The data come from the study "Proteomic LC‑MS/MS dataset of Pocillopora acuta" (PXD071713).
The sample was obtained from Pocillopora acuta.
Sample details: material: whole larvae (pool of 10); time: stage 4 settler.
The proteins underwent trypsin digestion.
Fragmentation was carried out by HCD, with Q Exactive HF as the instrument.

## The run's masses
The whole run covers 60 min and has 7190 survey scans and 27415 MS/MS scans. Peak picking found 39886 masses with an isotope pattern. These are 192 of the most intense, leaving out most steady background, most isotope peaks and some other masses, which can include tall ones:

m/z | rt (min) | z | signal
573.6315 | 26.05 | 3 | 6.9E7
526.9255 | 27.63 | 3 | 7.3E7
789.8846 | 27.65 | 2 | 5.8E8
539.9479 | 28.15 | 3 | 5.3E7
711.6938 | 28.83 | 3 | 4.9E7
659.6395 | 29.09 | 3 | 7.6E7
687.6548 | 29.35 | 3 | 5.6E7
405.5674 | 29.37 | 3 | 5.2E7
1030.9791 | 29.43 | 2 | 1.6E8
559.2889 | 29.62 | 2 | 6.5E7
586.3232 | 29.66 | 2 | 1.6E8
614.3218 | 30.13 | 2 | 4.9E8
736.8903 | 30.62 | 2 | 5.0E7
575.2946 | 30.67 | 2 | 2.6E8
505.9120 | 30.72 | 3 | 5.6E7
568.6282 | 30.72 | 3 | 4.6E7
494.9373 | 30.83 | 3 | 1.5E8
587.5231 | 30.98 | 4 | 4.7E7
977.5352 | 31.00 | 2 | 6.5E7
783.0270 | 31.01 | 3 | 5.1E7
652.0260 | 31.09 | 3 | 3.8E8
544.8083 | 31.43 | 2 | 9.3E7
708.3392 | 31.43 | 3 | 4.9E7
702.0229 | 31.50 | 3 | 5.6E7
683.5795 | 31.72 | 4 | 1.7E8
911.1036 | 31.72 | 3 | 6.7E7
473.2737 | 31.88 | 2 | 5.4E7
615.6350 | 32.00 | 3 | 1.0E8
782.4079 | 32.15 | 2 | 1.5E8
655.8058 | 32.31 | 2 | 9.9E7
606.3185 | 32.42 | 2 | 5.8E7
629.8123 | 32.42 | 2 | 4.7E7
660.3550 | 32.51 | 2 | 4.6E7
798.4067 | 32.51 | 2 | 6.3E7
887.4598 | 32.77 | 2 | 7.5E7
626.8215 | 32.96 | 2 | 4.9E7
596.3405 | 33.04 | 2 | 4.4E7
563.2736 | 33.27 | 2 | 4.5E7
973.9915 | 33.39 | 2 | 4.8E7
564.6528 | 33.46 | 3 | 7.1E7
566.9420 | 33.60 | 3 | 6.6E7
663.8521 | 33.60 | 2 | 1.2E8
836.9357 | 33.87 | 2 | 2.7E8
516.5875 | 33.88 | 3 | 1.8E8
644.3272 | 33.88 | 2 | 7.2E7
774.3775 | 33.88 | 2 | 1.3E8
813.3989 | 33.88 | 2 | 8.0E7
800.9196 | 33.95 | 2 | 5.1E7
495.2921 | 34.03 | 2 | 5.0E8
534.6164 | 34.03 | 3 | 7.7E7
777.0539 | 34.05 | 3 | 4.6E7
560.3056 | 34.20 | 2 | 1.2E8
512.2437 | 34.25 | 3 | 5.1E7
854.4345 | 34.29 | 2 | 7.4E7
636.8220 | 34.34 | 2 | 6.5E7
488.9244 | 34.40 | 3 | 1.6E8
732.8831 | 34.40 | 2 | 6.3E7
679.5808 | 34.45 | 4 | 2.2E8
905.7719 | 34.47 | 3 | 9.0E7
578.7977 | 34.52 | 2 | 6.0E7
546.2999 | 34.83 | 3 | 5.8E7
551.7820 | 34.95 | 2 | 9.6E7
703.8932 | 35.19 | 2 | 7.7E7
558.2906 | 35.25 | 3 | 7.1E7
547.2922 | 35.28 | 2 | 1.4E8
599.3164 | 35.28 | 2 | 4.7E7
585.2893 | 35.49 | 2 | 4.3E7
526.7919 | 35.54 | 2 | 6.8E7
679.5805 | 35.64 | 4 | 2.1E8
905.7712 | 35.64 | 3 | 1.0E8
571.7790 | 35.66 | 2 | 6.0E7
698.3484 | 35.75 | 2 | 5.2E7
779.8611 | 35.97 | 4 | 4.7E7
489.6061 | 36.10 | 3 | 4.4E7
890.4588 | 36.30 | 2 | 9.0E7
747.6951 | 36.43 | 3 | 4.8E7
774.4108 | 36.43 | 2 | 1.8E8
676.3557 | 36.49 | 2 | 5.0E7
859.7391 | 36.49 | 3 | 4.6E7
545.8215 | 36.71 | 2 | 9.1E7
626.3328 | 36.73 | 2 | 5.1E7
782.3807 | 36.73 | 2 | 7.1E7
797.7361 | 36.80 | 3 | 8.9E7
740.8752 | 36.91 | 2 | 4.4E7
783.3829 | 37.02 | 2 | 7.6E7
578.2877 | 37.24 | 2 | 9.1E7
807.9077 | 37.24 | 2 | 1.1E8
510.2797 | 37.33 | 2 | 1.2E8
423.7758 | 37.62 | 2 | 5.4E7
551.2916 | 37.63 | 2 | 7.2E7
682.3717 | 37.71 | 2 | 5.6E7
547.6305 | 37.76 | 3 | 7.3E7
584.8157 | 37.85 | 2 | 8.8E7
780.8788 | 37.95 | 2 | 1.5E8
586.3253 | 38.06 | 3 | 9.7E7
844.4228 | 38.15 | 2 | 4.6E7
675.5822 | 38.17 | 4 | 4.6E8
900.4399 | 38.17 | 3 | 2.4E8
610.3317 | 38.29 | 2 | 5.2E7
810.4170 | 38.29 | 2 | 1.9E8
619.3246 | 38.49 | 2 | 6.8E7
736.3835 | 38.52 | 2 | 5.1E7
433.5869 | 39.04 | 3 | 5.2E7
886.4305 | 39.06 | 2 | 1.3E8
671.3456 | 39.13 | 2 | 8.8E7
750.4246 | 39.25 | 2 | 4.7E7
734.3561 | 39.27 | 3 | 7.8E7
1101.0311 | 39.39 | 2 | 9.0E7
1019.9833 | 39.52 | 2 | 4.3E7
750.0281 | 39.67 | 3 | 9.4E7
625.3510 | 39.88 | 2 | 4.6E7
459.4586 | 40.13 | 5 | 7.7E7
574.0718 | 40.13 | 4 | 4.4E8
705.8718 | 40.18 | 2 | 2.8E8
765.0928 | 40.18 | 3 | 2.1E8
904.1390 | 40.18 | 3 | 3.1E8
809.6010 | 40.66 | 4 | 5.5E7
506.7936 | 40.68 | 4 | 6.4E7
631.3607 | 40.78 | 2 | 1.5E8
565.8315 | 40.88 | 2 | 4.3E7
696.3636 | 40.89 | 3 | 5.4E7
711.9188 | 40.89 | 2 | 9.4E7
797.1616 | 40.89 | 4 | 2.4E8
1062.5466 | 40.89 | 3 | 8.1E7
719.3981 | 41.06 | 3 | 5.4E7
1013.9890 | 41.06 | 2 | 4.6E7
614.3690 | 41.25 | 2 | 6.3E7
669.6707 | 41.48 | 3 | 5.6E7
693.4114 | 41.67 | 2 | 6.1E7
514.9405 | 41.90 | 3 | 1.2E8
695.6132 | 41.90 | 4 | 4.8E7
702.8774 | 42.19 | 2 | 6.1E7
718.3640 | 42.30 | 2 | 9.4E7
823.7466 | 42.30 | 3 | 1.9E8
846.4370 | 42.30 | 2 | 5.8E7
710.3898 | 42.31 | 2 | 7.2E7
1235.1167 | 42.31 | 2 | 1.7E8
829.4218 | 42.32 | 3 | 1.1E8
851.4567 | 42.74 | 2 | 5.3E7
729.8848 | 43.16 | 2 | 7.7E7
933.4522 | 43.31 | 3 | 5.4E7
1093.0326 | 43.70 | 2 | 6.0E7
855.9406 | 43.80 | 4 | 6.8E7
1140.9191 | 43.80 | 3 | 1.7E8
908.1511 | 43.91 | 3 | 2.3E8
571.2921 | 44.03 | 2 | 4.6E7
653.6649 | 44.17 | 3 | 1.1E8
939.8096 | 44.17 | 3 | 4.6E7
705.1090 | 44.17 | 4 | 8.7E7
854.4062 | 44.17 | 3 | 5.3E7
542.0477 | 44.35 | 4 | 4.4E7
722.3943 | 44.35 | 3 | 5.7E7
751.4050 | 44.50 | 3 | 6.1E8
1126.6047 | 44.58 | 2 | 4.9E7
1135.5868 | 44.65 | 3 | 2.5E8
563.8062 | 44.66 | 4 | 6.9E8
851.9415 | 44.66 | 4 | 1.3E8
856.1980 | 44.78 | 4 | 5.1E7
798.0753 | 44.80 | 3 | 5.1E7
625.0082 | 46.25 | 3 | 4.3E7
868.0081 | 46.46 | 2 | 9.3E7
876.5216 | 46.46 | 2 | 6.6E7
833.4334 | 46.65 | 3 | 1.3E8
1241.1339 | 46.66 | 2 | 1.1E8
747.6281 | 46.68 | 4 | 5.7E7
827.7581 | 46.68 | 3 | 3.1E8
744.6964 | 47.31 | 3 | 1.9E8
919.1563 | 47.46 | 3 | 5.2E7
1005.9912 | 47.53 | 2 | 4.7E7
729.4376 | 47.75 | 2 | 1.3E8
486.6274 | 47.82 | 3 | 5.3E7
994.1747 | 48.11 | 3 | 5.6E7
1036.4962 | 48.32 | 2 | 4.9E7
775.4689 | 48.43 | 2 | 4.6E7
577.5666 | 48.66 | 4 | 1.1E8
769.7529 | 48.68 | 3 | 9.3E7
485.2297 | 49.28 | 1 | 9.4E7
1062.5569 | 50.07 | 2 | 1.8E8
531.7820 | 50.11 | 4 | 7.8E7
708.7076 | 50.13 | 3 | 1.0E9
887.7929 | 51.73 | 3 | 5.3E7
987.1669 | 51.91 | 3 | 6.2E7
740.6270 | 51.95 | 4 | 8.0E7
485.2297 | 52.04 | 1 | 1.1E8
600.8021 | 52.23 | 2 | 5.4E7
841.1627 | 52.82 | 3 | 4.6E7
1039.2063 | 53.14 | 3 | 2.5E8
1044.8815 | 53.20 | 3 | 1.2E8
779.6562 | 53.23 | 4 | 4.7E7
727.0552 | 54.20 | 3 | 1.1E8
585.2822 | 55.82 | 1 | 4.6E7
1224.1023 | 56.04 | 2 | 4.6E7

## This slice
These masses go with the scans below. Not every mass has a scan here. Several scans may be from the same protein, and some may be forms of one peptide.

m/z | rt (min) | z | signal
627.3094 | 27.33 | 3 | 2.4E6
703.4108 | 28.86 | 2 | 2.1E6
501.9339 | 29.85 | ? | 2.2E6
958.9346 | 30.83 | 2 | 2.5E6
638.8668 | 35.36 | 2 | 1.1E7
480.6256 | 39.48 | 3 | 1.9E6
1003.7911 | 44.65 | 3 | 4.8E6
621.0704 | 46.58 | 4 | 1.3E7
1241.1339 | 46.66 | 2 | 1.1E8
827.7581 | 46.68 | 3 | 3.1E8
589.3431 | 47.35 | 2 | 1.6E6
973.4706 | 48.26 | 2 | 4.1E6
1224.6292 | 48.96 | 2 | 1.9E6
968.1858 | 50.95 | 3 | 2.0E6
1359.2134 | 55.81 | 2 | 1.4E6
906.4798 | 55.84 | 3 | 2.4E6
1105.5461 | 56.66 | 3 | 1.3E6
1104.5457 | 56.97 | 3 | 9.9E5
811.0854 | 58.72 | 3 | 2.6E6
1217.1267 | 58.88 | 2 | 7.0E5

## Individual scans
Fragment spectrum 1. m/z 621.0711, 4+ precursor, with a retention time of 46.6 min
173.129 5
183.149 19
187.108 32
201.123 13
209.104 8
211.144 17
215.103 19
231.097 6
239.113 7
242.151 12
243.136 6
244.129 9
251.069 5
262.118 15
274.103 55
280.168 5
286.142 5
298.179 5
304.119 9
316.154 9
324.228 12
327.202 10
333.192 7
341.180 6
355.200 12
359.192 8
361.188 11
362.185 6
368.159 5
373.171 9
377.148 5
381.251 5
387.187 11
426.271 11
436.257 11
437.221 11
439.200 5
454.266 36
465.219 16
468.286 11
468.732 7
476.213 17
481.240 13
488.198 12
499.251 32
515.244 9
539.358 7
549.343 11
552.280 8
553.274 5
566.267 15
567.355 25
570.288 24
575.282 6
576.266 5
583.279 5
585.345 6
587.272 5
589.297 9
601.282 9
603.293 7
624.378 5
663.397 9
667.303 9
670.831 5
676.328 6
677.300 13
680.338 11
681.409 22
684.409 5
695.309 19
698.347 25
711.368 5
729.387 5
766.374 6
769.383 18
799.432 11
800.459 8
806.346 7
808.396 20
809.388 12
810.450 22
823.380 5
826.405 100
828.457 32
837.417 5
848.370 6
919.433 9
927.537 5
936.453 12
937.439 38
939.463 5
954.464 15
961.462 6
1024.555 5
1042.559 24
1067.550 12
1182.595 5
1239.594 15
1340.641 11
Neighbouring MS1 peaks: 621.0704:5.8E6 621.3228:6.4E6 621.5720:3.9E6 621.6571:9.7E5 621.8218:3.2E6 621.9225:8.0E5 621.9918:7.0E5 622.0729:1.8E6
Putative peptide: VGSPLIGGFVDVTGDLQGAQAHTEL
Confidence: moderate, 75%
Could also be: another sequence or form (very low, 25%)
Assigned peaks:
internal VT-28	173.129
internal PL-28	183.149
internal VD-28	187.108
internal VT	201.123
internal AH	209.104
internal PL	211.144
internal VD	215.103
internal TE	231.097
internal HT	239.113
internal LQ	242.151
y2-18	243.136
b3	244.129
internal GGF	262.118
internal TGD	274.103
internal SPL-18	280.168
internal GDL	286.142
internal SPL	298.179
internal PLI	324.228
b4	341.180
internal GSPL	355.200
internal GGFV	361.188
internal HTE	368.159
internal DVTG	373.171
internal PLIG	381.251
internal TGDL	387.187
a5	426.271
b5-18	436.257
b5	454.266
y9-18^2	468.732
y4-18	481.240
y4	499.251
a6	539.358
b6-18	549.343
y5-18	552.280
b6	567.355
y5	570.288
y11-17^2	583.279
b7	624.378
y13^2	670.831
y6-18	680.338
y6	698.347
y7	769.383
y8-18	808.396
y8-17	809.388
b9-18	810.450
y8	826.405
b9	828.457
b10	927.537
y9-18	936.453
y9-17	937.439
y9	954.464
b11-18	1024.555
b11	1042.559
y10	1067.550
y12	1239.594
y13	1340.641

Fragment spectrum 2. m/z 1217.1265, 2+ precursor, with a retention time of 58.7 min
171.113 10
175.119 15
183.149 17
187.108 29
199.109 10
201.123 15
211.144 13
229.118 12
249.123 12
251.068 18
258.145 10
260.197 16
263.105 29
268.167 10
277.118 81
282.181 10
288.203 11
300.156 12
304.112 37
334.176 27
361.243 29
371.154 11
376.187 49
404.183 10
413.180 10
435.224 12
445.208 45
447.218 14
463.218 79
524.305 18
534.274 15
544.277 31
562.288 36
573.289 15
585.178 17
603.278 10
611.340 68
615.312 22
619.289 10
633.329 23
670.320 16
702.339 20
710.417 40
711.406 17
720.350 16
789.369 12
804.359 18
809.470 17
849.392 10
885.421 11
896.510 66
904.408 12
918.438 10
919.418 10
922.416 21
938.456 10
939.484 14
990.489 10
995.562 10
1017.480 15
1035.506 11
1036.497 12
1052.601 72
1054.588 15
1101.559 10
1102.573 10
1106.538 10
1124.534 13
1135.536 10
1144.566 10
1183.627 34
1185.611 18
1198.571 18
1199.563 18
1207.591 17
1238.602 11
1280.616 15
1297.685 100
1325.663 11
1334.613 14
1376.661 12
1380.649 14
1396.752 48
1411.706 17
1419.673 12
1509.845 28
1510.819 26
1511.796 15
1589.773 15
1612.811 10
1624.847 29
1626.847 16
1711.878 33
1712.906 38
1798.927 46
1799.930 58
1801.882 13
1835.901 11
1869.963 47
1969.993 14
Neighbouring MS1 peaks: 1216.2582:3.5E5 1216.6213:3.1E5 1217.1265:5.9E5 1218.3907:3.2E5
Putative peptide: SVFEVASSDLVNMGVSVVSYTIK at M+2
Confidence: very high, 99%
Assigned peaks:
internal VA	171.113
b2	187.108
internal EV-28	201.123
internal EV	229.118
internal FE-28	249.123
internal VAS	258.145
y2	260.197
internal FE	277.118
internal EVA	300.156
b3	334.176
y3	361.243
internal VFE	376.187
a4	435.224
b4-18	445.208
b4	463.218
y4	524.305
b5-18	544.277
b5	562.288
y5	611.340
b6-18	615.312
b6	633.329
b7-18	702.339
y6	710.417
b7	720.350
b8-18	789.369
y7	809.470
y8	896.510
b9-18	904.408
b9	922.416
b10-18	1017.480
b10	1035.506
y10	1052.601
y11	1183.627
y12	1297.685
y13	1396.752
y14	1509.845
y15	1624.847
y16	1711.878
y17	1798.927
y17 13C	1799.930
y18	1869.963

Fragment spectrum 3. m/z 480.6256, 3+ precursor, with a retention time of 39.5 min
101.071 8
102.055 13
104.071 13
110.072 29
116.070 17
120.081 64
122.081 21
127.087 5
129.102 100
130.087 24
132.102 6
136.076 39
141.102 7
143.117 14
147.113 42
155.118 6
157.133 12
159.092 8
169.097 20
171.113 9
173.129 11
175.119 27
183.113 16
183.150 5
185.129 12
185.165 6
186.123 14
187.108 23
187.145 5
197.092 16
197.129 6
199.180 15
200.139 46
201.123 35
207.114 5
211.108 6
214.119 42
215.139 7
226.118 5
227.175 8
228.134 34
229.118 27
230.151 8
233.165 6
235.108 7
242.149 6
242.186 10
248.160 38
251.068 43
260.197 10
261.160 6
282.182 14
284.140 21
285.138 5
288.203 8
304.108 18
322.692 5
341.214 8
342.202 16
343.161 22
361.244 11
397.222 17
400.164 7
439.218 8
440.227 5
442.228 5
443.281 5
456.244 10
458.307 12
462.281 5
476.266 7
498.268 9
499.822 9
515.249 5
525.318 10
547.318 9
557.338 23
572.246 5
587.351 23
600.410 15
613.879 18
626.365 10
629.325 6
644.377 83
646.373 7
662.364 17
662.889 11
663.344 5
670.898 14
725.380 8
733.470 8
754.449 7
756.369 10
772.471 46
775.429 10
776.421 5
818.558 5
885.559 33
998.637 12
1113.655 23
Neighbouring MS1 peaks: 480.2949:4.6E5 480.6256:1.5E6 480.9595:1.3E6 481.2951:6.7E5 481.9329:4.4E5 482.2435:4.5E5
Putative peptide: VNLDIIKPWITK
Confidence: very high, 99%
Assigned peaks:
y2-17^2	116.070
y1-18	129.102
y1-17	130.087
y1	147.113
Imm-W	159.092
a2	186.123
b2-17	197.092
b2	214.119
y2-18	230.151
y2	248.160
y5^2	322.692
internal LDI	342.202
internal NLD	343.161
y3	361.244
internal PWI	397.222
b4	442.228
y7^2	443.281
internal NLDI	456.244
internal PWIT	498.268
y8^2	499.822
internal IKPW	525.318
y4	547.318
y9^2	557.338
y10^2	613.879
y5-18	626.365
y5	644.377
y11^2	670.898
y6	772.471
y7	885.559
y8	998.637
y9	1113.655
Looks chimeric with: DHFATLAVEAVLR, charge 3, m/z 481.26; its peaks: y1 175.119, y2 288.203, b3 400.164, y4 458.307, b5 572.246, y5 587.351, b7 756.369

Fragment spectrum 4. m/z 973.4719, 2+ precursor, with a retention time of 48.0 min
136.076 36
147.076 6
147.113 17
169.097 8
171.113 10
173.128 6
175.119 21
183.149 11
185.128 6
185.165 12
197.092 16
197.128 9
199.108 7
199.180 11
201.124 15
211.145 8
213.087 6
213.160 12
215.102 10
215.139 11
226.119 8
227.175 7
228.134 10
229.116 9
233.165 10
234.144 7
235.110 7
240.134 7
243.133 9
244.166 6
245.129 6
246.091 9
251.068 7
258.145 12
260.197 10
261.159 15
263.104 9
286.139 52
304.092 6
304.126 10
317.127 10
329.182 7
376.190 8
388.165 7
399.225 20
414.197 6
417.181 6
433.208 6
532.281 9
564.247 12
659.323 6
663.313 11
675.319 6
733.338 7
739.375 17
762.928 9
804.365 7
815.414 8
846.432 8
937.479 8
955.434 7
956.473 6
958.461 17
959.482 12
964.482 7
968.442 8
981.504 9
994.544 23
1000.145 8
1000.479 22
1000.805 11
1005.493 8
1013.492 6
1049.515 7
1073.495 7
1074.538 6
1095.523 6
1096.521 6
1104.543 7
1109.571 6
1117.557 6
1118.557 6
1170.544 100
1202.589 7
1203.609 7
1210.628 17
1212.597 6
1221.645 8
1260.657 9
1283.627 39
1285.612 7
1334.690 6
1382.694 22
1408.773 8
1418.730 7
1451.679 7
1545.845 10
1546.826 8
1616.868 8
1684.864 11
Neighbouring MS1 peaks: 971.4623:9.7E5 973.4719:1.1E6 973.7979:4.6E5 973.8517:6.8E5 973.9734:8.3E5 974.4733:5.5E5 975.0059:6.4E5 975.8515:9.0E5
Putative peptide: GMDFLVIPDTYYENLR
Confidence: high, 90%
Assigned peaks:
Imm-Y	136.076
y1	175.119
b3	304.092
b5	564.247
b6	663.313
y7	958.461
y8	1073.495
y9	1170.544
y10	1283.627
y11	1382.694

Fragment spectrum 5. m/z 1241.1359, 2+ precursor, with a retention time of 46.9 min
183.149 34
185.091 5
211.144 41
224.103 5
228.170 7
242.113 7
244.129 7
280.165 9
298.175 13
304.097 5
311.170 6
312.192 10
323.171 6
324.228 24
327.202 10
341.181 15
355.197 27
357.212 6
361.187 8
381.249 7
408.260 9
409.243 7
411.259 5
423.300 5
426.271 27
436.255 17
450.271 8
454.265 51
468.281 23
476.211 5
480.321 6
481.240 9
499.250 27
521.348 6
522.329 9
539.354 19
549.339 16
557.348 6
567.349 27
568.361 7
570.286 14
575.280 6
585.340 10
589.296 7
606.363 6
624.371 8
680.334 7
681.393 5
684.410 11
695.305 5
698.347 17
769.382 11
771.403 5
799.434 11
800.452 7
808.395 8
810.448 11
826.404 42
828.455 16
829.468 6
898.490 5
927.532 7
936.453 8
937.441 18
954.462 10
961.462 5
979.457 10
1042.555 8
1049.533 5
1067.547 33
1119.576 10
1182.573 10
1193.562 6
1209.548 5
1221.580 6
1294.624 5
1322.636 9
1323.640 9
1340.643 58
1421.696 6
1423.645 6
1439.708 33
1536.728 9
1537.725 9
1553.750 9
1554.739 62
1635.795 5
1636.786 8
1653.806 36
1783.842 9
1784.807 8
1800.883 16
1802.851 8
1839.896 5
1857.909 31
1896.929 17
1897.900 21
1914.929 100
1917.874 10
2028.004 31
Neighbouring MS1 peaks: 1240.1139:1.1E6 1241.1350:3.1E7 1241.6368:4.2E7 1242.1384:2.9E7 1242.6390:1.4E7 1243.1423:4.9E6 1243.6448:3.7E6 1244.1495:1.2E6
Putative peptide: VGSPLIGGFVDVTGDLQGAQAHTEL
Confidence: moderate, 75%
Could also be: another sequence or form (very low, 25%)
Assigned peaks:
internal PL-28	183.149
internal SP	185.091
internal PL	211.144
internal GSP-18	224.103
internal GSP	242.113
b3	244.129
internal SPL-18	280.165
internal SPL	298.175
b4-18	323.171
internal PLI	324.228
b4	341.181
internal GSPL	355.197
internal GGFV	361.187
internal PLIG	381.249
internal SPLI	411.259
a5	426.271
b5-18	436.255
b5	454.265
y4-18	481.240
y4	499.250
a6	539.354
b6-18	549.339
b6	567.349
y5	570.286
internal PLIGGF	585.340
b7-18	606.363
b7	624.371
y6-18	680.334
b8	681.393
y6	698.347
y7	769.382
y8-18	808.395
b9-18	810.448
y8	826.404
b9	828.455
b10	927.532
y9-18	936.453
y9-17	937.441
y9	954.462
b11	1042.555
y10-18	1049.533
y10	1067.547
y22^2	1119.576
y11	1182.573
y12-18	1221.580
y13-18	1322.636
y13-18 13C	1323.640
y13	1340.643
y14-18	1421.696
y14	1439.708
y15-18	1536.728
y15-17	1537.725
y15	1554.739
y16-18	1635.795
y16-17	1636.786
y16	1653.806
y17-17	1783.842
y17	1800.883
y18-18	1839.896
y18	1857.909
y19-17	1897.900
y19	1914.929
y20	2028.004

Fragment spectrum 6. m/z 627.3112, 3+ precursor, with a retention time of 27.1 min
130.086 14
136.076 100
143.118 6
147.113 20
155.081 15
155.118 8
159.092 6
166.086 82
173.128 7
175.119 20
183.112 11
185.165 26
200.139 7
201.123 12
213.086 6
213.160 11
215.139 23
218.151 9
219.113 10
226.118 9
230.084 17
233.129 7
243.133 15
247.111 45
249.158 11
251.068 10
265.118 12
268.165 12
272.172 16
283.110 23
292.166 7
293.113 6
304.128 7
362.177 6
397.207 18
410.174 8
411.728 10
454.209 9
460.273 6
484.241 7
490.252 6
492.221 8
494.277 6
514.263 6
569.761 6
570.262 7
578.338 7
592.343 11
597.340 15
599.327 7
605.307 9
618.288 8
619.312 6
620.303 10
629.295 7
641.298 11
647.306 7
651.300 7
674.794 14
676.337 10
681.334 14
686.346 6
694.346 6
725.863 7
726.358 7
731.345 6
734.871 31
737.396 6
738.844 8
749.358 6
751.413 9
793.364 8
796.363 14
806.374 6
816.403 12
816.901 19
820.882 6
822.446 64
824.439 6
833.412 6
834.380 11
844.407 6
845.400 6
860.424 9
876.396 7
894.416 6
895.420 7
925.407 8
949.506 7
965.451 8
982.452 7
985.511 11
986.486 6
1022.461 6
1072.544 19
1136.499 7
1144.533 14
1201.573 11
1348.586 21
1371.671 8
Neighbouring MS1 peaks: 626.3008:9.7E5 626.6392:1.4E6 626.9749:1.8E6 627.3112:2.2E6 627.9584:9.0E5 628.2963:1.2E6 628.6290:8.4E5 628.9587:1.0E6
Putative peptide: LVGTDLHGNEYYETIR
Confidence: low, 55%
Could also be: another sequence or form (low, 45%)
Assigned peaks:
Imm-Y	136.076
y1	175.119
a2	185.165
b2	213.160
b8^2	397.207
y10^2	641.298
y14^2	834.380
y6	844.407
y9	1144.533

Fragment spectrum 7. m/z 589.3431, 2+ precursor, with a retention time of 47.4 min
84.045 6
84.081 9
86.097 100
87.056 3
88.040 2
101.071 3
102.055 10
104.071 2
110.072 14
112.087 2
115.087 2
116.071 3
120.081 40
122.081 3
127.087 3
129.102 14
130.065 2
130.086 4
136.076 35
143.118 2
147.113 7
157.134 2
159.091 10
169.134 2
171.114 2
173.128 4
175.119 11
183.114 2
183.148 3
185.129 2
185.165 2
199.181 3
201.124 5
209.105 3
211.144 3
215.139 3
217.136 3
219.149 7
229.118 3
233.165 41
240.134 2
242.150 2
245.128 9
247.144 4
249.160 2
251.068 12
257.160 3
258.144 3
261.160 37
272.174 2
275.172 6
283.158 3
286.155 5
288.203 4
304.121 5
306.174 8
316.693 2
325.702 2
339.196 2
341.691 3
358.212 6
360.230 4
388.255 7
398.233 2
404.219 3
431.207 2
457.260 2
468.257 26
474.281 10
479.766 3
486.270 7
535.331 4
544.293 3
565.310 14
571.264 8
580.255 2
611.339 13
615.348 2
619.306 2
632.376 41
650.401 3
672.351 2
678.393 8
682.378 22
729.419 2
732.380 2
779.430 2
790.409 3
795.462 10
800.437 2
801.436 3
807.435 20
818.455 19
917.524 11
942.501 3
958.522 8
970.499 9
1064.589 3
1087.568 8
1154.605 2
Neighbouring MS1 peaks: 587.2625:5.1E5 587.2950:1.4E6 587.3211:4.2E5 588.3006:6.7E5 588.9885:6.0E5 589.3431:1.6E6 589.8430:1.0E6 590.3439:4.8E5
Putative peptide: IFVWPFIQK
Confidence: very high, 99%
Assigned peaks:
Imm-Q-17	84.045
Imm-K-17	84.081
Imm-L/I	86.097
Imm-Q	101.071
Imm-F	120.081
y1-18	129.102
y1-17	130.086
y1	147.113
Imm-W	159.091
internal PF-28	217.136
internal FV-28	219.149
a2	233.165
internal IQ	242.150
internal PF	245.128
internal FV	247.144
y2-18	257.160
y2-17	258.144
b2	261.160
y2	275.172
internal VW	286.155
y5^2	316.693
internal PFI	358.212
b3	360.230
y3	388.255
internal WPF	431.207
internal PFIQ	486.270
internal WPFI	544.293
y5-17	615.348
y5	632.376
y6-17	801.436
y6	818.455
y7	917.524
y8	1064.589

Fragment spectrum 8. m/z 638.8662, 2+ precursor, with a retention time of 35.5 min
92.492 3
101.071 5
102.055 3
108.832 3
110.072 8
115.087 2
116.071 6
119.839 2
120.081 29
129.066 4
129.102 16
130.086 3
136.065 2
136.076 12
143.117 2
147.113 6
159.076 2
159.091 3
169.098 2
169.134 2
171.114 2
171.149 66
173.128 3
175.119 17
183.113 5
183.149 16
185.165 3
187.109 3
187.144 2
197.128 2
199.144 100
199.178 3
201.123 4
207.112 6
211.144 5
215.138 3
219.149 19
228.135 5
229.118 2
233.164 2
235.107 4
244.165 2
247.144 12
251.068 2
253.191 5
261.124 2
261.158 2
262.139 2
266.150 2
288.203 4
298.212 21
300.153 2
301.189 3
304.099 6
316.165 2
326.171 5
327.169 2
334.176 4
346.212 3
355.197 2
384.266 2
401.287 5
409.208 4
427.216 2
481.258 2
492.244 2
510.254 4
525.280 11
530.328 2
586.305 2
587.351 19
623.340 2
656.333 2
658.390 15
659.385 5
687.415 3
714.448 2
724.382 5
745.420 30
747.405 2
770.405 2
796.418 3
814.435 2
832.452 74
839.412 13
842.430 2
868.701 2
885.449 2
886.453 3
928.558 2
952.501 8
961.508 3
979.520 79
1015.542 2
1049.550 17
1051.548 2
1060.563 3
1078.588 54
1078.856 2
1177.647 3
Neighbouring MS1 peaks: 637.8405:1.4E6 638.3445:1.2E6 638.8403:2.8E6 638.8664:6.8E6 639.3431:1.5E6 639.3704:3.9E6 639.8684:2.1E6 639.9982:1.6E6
Putative peptide: VVVFSSAGELIR
Confidence: very high, 99%
Assigned peaks:
internal AG-28	101.071
Imm-E	102.055
Imm-F	120.081
internal AG	129.066
internal SA	159.076
a2	171.149
y1	175.119
b2	199.144
internal FS-28	207.112
internal VF-28	219.149
internal FS	235.107
internal VF	247.144
y2	288.203
b3	298.212
internal GEL	300.153
internal VFS-18	316.165
internal VFS	334.176
internal VVF	346.212
y3	401.287
y9-18^2	481.258
y4	530.328
y5	587.351
y6	658.390
y7	745.420
b8	747.405
y8-18	814.435
y8	832.452
y9-18	961.508
y9	979.520
y10	1078.588
y11	1177.647

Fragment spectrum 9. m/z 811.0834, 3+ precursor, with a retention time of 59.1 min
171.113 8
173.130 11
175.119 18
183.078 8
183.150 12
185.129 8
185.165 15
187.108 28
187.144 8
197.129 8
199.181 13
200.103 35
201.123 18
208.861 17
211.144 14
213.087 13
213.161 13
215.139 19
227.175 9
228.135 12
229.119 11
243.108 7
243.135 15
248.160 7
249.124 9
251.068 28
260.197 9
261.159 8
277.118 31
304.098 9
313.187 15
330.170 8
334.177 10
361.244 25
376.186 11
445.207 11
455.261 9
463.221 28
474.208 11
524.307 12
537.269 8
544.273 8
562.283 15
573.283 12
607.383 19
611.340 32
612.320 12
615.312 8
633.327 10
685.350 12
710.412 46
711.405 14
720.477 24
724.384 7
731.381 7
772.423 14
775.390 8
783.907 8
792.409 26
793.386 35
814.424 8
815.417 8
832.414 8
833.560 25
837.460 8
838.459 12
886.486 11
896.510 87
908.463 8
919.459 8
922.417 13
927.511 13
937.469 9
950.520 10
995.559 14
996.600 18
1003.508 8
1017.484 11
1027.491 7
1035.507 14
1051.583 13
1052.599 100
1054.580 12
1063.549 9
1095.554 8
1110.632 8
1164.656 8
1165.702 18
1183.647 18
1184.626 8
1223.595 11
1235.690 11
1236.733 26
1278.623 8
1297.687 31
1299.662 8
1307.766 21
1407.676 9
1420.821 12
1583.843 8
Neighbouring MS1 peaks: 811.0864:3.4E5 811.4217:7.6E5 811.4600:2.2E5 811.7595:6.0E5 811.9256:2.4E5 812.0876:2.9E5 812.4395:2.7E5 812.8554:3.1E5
Putative peptide: SVFEVASSDLVNMGVSVVSYTIK
Confidence: very high, 99%
Assigned peaks:
b2	187.108
y2	260.197
b3	334.177
y3	361.244
internal VFE	376.186
b4-18	445.207
b4	463.221
y4	524.307
b5-18	544.273
b5	562.283
y5	611.340
b6-18	615.312
b6	633.327
y6	710.412
y8	896.510
b9	922.417
b10-18	1017.484
b10	1035.507
y10	1052.599
y11	1183.647
y12	1297.687

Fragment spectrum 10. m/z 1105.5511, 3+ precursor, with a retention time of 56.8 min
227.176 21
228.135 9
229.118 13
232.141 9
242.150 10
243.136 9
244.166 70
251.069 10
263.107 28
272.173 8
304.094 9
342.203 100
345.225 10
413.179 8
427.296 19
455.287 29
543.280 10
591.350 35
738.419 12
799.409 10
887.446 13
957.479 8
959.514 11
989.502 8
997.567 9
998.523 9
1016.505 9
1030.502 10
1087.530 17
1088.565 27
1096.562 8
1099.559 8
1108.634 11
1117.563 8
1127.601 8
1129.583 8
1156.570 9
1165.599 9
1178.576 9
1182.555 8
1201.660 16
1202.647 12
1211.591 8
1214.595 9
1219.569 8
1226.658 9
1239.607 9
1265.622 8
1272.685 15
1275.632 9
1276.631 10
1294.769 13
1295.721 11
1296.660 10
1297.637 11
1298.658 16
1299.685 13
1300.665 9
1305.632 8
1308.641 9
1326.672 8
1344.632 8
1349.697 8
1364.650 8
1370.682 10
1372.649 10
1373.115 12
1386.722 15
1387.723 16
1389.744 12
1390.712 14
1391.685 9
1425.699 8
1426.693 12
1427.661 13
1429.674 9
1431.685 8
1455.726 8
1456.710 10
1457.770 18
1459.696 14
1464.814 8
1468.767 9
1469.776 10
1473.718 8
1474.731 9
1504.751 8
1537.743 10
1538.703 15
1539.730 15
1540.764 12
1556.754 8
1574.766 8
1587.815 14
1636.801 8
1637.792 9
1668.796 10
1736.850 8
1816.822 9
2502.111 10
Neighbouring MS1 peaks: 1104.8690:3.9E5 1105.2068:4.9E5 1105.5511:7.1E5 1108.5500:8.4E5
Putative peptide: LIDILGAEDDVVMQYVFN(+0.98)M(+15.99)LESEKSPDPK at M+2
Confidence: low, 55%
Could also be: LIDILGAEDDVVMQ(+0.98)YVFNM(+15.99)LESEKSPDPK at M+2 (very low, 15%); LIDILGAEDDVVMQYVFNM(+15.99)LESEKSPDPK at M+3 (very low, 15%)
The 1 Da shift has two readings: isotope or deamidation.
Assigned peaks (first sequence):
b2	227.176
internal LGA	242.150
y2	244.166
b3	342.203
a4	427.296
b4	455.287
y5	543.280
y8	887.446
y9	1016.505
y10	1129.583
y11	1276.631
y23^2	1344.632
y24^2	1373.115
y25^2	1429.674
y13	1538.703
b28-18^2	1574.766
y14	1637.792
y15-64	1736.850

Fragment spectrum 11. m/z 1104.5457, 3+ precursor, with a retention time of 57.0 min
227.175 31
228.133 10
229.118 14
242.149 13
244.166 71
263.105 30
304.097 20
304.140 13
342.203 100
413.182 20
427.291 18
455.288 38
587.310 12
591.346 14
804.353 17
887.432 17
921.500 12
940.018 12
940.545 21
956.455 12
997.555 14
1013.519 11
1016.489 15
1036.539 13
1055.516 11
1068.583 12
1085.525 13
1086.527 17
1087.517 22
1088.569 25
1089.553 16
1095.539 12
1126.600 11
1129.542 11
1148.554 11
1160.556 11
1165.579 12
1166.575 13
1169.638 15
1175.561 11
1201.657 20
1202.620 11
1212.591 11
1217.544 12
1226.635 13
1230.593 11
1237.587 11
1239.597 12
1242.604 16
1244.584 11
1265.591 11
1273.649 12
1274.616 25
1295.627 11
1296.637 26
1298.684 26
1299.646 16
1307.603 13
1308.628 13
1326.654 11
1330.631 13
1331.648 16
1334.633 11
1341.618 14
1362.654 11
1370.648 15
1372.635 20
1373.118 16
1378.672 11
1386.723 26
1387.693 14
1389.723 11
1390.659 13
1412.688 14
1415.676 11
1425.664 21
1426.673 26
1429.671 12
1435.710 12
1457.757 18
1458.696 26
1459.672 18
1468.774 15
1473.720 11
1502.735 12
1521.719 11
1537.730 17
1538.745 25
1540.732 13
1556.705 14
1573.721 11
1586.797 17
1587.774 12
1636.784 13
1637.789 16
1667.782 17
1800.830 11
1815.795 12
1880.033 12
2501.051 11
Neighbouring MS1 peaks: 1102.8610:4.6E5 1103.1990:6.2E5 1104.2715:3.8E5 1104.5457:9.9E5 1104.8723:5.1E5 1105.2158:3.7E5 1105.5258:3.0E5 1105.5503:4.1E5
Putative peptide: LIDILGAEDDVVMQYVFNM(+15.99)LESEKSPDPK
Confidence: high, 90%
Assigned peaks:
b2	227.175
internal LGA	242.149
y2	244.166
b3	342.203
a4	427.291
b4	455.288
y8	887.432
y9	1016.489
b10	1055.516
y12-64	1326.654
y24^2	1372.635
y12	1390.659
y13-64	1473.720
y13	1537.730
y13 13C	1538.745
y14	1636.784
y14 13C	1637.789

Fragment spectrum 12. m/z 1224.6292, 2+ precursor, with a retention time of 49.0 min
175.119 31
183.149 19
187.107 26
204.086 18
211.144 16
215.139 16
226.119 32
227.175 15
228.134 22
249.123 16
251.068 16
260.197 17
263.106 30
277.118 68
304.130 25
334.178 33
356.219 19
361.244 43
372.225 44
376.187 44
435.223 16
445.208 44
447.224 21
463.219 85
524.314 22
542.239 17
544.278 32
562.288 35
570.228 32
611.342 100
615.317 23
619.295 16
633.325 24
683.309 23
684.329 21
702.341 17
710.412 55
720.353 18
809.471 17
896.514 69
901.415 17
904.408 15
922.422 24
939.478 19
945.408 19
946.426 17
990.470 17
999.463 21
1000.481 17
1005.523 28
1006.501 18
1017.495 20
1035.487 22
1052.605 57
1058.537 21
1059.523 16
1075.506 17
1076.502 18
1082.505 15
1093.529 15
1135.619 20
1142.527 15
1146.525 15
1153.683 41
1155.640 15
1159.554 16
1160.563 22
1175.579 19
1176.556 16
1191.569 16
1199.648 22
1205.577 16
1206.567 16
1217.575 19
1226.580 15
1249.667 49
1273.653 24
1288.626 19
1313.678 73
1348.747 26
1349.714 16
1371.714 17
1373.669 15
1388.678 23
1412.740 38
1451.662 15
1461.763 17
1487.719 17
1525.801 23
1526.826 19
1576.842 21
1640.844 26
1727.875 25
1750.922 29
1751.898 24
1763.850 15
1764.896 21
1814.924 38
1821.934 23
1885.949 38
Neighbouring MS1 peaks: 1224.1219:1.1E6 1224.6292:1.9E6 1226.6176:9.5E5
Putative peptide: SVFEVASSDLVNM(+15.99)GVSVVSYTIK at M+1
Confidence: very high, 99%
Assigned peaks:
b2	187.107
internal TI	215.139
internal FE-28	249.123
y2	260.197
internal FE	277.118
internal M(+15.99)GV	304.130
b3	334.178
y3	361.244
internal VFE	376.187
a4	435.223
b4-18	445.208
internal FEVA	447.224
b4	463.219
y4	524.314
b5-18	544.278
b5	562.288
y5	611.342
b6-18	615.317
b6	633.325
b7-18	702.341
y6	710.412
b7	720.353
y7	809.471
y8	896.514
b9-18	904.408
b9	922.422
b10-18	1017.495
b10	1035.487
y10	1052.605
y11	1199.648
y12	1313.678
y13-64	1348.747
b14-64	1388.678
y13	1412.740
y14	1525.801
y15	1640.844
y16	1727.875
y17-64	1750.922
y17	1814.924
y18	1885.949

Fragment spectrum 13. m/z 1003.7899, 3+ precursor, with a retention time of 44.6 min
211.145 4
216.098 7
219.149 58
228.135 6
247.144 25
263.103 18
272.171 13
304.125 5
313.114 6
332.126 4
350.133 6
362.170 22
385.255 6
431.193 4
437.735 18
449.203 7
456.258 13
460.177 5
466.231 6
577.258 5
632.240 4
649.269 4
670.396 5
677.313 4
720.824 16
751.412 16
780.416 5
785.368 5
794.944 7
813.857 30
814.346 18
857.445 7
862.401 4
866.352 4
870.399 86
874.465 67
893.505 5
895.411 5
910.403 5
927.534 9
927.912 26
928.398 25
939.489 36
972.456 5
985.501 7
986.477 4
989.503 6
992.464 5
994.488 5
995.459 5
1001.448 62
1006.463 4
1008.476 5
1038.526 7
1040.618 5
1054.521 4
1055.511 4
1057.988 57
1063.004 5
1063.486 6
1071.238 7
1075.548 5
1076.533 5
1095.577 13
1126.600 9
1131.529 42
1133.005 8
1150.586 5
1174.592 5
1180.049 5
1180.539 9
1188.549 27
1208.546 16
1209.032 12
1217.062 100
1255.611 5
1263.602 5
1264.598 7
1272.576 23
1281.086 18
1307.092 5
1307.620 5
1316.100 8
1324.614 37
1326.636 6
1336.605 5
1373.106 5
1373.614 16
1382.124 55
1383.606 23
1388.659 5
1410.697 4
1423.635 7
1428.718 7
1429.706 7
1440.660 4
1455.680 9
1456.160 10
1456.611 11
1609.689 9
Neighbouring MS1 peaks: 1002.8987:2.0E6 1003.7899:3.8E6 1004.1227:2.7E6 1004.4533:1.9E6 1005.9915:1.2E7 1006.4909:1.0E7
Putative peptide: VFDSQGNFLFDIGESGFC(+57.02)DGQFNRPR
Confidence: very high, 99%
Assigned peaks:
internal SQ	216.098
a2	219.149
b2	247.144
internal FD	263.103
y2	272.171
internal FDS-18	332.126
internal FDS	350.133
b3	362.170
b4-18	431.193
y7^2	437.735
b4	449.203
b5	577.258
y11^2	677.313
y12^2	720.824
y14^2	813.857
y7-17	857.445
y15^2	870.399
y7	874.465
y16^2	927.912
y8-17	972.456
y17^2	1001.448
b9	1008.476
y18^2	1057.988
y19^2	1131.529
y20^2	1188.549
y21-17^2	1208.546
y21^2	1217.062
y22-17^2	1272.576
y22^2	1281.086
y24-18^2	1373.106
y24-18^2 13C	1373.614
y24^2	1382.124
y14-17	1609.689

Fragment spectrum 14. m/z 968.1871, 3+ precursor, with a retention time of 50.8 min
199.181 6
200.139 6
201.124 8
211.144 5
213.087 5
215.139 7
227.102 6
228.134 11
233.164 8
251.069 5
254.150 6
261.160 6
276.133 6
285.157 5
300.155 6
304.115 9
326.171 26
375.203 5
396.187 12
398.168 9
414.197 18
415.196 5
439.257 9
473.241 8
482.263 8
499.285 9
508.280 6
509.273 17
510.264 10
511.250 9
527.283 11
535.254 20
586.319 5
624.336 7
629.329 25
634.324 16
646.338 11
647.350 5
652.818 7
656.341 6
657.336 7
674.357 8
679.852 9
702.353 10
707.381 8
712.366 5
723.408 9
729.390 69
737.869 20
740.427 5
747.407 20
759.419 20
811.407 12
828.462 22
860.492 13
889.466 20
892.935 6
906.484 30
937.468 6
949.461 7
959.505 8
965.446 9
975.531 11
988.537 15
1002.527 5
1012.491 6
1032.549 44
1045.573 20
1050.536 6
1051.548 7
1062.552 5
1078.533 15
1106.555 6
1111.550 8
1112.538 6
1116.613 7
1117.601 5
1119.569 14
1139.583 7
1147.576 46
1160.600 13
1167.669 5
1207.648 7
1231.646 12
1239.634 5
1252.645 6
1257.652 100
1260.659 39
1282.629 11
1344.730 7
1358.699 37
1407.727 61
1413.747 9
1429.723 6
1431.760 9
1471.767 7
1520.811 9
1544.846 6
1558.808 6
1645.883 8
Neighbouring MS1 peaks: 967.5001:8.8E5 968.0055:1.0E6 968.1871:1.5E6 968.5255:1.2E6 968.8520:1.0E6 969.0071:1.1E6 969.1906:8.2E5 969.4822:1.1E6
Putative peptide: GKGAGQFIFPIDLSITPDGQILVC(+57.02)EVK
Confidence: very high, 99%
Assigned peaks:
internal LS	201.124
internal PI	211.144
internal PD	213.087
internal IT	215.139
internal FI-28	233.164
internal FI	261.160
internal QF	276.133
internal PID	326.171
internal PDGQ	398.168
internal PIDL	439.257
internal FPID	473.241
internal PDGQI	511.250
y4	535.254
internal PDGQIL	624.336
y11^2	629.329
y5	634.324
b7	646.338
y12^2	679.852
b14-18^2	707.381
y6-18	729.390
y6	747.407
b8	759.419
y7	860.492
b9-17	889.466
b9	906.484
y8	988.537
y9	1045.573
b11	1116.613
y10	1160.600
b12	1231.646
y11-18	1239.634
y11	1257.652
b13	1344.730
y12	1358.699
b14-18	1413.747
b14	1431.760
y13	1471.767
b15	1544.846
y14	1558.808
b16	1645.883
Looks chimeric with: EGINIFLDGFVPTENLR, charge 2, m/z 967.51; its peaks: b3 300.155, b4 414.197, b5 527.283, y7 828.462, y8 975.531, y9 1032.549, b10 1106.555, y10 1147.576, y11 1260.659, y12 1407.727, y13 1520.811

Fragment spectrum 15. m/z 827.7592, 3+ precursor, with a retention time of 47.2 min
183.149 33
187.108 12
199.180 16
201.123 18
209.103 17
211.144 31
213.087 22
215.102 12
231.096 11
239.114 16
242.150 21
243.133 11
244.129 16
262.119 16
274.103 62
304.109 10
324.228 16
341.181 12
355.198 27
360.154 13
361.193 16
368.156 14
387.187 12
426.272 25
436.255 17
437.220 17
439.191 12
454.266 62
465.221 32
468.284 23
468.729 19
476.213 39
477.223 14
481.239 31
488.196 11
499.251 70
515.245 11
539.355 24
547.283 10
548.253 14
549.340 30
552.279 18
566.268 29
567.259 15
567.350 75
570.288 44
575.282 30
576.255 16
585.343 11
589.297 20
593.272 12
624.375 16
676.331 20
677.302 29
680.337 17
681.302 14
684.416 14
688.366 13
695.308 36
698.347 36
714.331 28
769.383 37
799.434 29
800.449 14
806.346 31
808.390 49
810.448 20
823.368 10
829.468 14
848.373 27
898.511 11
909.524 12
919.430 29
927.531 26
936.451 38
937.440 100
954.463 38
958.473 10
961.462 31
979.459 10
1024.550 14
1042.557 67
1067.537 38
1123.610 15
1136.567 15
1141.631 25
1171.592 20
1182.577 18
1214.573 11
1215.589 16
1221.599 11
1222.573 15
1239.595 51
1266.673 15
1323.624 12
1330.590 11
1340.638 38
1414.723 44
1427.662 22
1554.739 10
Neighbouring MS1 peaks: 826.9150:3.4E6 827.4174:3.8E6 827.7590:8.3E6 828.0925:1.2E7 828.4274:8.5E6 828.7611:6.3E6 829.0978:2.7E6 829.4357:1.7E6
Putative peptide: VGSPLIGGFVDVTGDLQGAQAHTEL
Confidence: moderate, 75%
Could also be: another sequence or form (very low, 25%)
Assigned peaks:
internal PL-28	183.149
internal VD-28	187.108
internal VT	201.123
internal AH	209.103
internal PL	211.144
internal TE-18	213.087
internal VD	215.102
internal TE	231.096
internal HT	239.114
internal LQ	242.150
y2-18	243.133
b3	244.129
internal GGF	262.119
internal TGD	274.103
internal PLI	324.228
b4	341.181
internal GSPL	355.198
internal HTE	368.156
internal TGDL	387.187
a5	426.272
b5-18	436.255
internal AHTE	439.191
b5	454.266
y9-18^2	468.729
y4-18	481.239
y4	499.251
a6	539.355
b6-18	549.340
y5-18	552.279
b6	567.350
y5	570.288
internal PLIGGF	585.343
b7	624.375
y6-18	680.337
y6	698.347
y7	769.383
y8-18	808.390
b9-18	810.448
b10-18	909.524
b10	927.531
y9-18	936.451
y9-17	937.440
y9	954.463
b11-18	1024.550
b11	1042.557
y10	1067.537
b12-18	1123.610
b12	1141.631
y11	1182.577
y12-17	1222.573
y12	1239.595
y13-17	1323.624
y13	1340.638
b15	1414.723
y15	1554.739

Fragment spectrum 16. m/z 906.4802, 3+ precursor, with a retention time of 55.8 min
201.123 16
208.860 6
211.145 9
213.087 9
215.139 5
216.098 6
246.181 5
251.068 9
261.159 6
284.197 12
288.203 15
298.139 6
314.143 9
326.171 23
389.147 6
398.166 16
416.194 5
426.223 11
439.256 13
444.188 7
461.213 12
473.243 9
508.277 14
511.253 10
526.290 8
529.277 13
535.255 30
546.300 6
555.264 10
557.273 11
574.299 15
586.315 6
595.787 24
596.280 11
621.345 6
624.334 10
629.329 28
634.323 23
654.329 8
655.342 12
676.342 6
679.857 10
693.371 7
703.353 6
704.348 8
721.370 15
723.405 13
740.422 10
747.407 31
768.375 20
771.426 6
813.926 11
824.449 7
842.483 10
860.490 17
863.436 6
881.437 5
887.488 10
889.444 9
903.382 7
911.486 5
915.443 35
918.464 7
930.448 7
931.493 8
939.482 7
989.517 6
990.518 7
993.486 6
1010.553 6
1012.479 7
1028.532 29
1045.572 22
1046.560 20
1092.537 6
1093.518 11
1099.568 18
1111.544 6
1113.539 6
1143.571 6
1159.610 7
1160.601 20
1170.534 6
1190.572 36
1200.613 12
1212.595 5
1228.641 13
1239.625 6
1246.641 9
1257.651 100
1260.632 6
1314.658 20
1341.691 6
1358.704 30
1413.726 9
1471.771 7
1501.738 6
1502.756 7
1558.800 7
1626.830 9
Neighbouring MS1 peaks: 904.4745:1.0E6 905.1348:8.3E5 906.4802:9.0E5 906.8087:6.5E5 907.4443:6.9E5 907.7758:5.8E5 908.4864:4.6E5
Relative to scan 14, the neutral mass is about 185.12 Da lighter. Recurring here: that scan's y9, y10, y11, y11^2, y12, y12^2, y13 and y14. Shifted by that mass: that scan's b7 to 461.213 (b5 here), b8 to 574.299 (b6 here), b9 to 721.370 (b7 here), b11 to 931.493 (b9 here), b13 to 1159.610 (b11 here).
Putative peptide: GAGQFIFPIDLSITPDGQILVC(+57.02)EVK
Confidence: very high, 99%
Assigned peaks:
internal LS	201.123
internal PI	211.145
internal PD	213.087
internal IT	215.139
y2	246.181
internal FI	261.159
b4	314.143
internal PID	326.171
internal VC(+57.02)E	389.147
internal PDGQ	398.166
internal PIDL	439.256
b5-17	444.188
b5	461.213
internal PDGQI	511.253
internal PIDLS	526.290
y4	535.255
a6	546.300
b6-17	557.273
b6	574.299
internal PDGQIL	624.334
y11^2	629.329
y5	634.323
y12^2	679.857
a7	693.371
b7-18	703.353
b7-17	704.348
b7	721.370
y6	747.407
y7-18	842.483
y7	860.490
b9	931.493
y18-17^2	990.518
b10-18	1028.532
y9	1045.572
y10-17	1143.571
b11	1159.610
y10	1160.601
b12-18	1228.641
y11-18	1239.625
b12	1246.641
y11	1257.651
y12-17	1341.691
y12	1358.704
y13	1471.771
y14	1558.800

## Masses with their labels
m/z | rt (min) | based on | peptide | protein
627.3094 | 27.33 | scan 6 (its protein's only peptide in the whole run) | LVGTDLHGNEYYETIR (uncertain) | NADH dehydrogenase [ubiquinone] 1 alpha subcomplex subunit 12 (A0A3M6TTL9), if the peptide is right (rests on one peptide)
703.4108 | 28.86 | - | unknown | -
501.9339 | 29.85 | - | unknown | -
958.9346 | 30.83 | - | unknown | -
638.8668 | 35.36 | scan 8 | VVVFSSAGELIR | SMP-30/Gluconolactonase/LRE-like region domain-containing protein (A0A3M6UZB8)
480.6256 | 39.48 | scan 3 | VNLDIIKPWITK | Serine/arginine repetitive matrix protein 1 (A0AAU9VNL4)
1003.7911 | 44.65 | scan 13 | VFDSQGNFLFDIGESGFC(+57.02)DGQFNRPR | SMP-30/Gluconolactonase/LRE-like region domain-containing protein (A0A3M6UZB8)
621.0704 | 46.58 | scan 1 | VGSPLIGGFVDVTGDLQGAQAHTEL (uncertain) | -
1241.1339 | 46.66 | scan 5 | VGSPLIGGFVDVTGDLQGAQAHTEL (uncertain) | -
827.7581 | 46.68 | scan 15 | VGSPLIGGFVDVTGDLQGAQAHTEL (uncertain) | -
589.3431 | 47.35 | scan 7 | IFVWPFIQK | Band 7 domain-containing protein (A0AAU9XAQ5)
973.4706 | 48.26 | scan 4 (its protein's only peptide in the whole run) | GMDFLVIPDTYYENLR | 4-hydroxyphenylpyruvate dioxygenase (A0A3M6UBR0) (rests on one peptide)
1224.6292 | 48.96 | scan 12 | SVFEVASSDLVNM(+15.99)GVSVVSYTIK at M+1 | Band 7 domain-containing protein (A0AAU9XAQ5)
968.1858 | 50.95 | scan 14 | GKGAGQFIFPIDLSITPDGQILVC(+57.02)EVK | SMP-30/Gluconolactonase/LRE-like region domain-containing protein (A0A3M6UZB8)
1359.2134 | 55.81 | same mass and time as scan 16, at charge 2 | GAGQFIFPIDLSITPDGQILVC(+57.02)EVK | SMP-30/Gluconolactonase/LRE-like region domain-containing protein (A0A3M6UZB8)
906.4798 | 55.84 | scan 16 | GAGQFIFPIDLSITPDGQILVC(+57.02)EVK | SMP-30/Gluconolactonase/LRE-like region domain-containing protein (A0A3M6UZB8)
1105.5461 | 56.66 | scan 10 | LIDILGAEDDVVMQYVFN(+0.98)M(+15.99)LESEKSPDPK at M+2 (uncertain) | Serine/arginine repetitive matrix protein 1 (A0AAU9VNL4)
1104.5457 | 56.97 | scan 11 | LIDILGAEDDVVMQYVFNM(+15.99)LESEKSPDPK | Serine/arginine repetitive matrix protein 1 (A0AAU9VNL4)
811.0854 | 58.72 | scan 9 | SVFEVASSDLVNMGVSVVSYTIK | Band 7 domain-containing protein (A0AAU9XAQ5)
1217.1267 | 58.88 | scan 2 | SVFEVASSDLVNMGVSVVSYTIK at M+2 | Band 7 domain-containing protein (A0AAU9XAQ5)

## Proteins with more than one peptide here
- Scans 2, 7, 9 and 12: 2 peptides of Band 7 domain-containing protein (PMEA_00020545, A0AAU9XAQ5, Pocillopora meandrina). These scans cover residues 98-106 and 199-221 of its 495 residues.
- Scans 3, 10 and 11: 2 peptides of Serine/arginine repetitive matrix protein 1 (PMEA_00016901, A0AAU9VNL4, Pocillopora meandrina). These scans cover residues 44-55 and 57-85 of its 1333 residues.
- Scans 8, 13, 14 and 16: 4 peptides of SMP-30/Gluconolactonase/LRE-like region domain-containing protein (pdam_00014637, A0A3M6UZB8, Pocillopora damicornis). These scans cover residues 97-108, 184-209 and 246-272 of its 290 residues.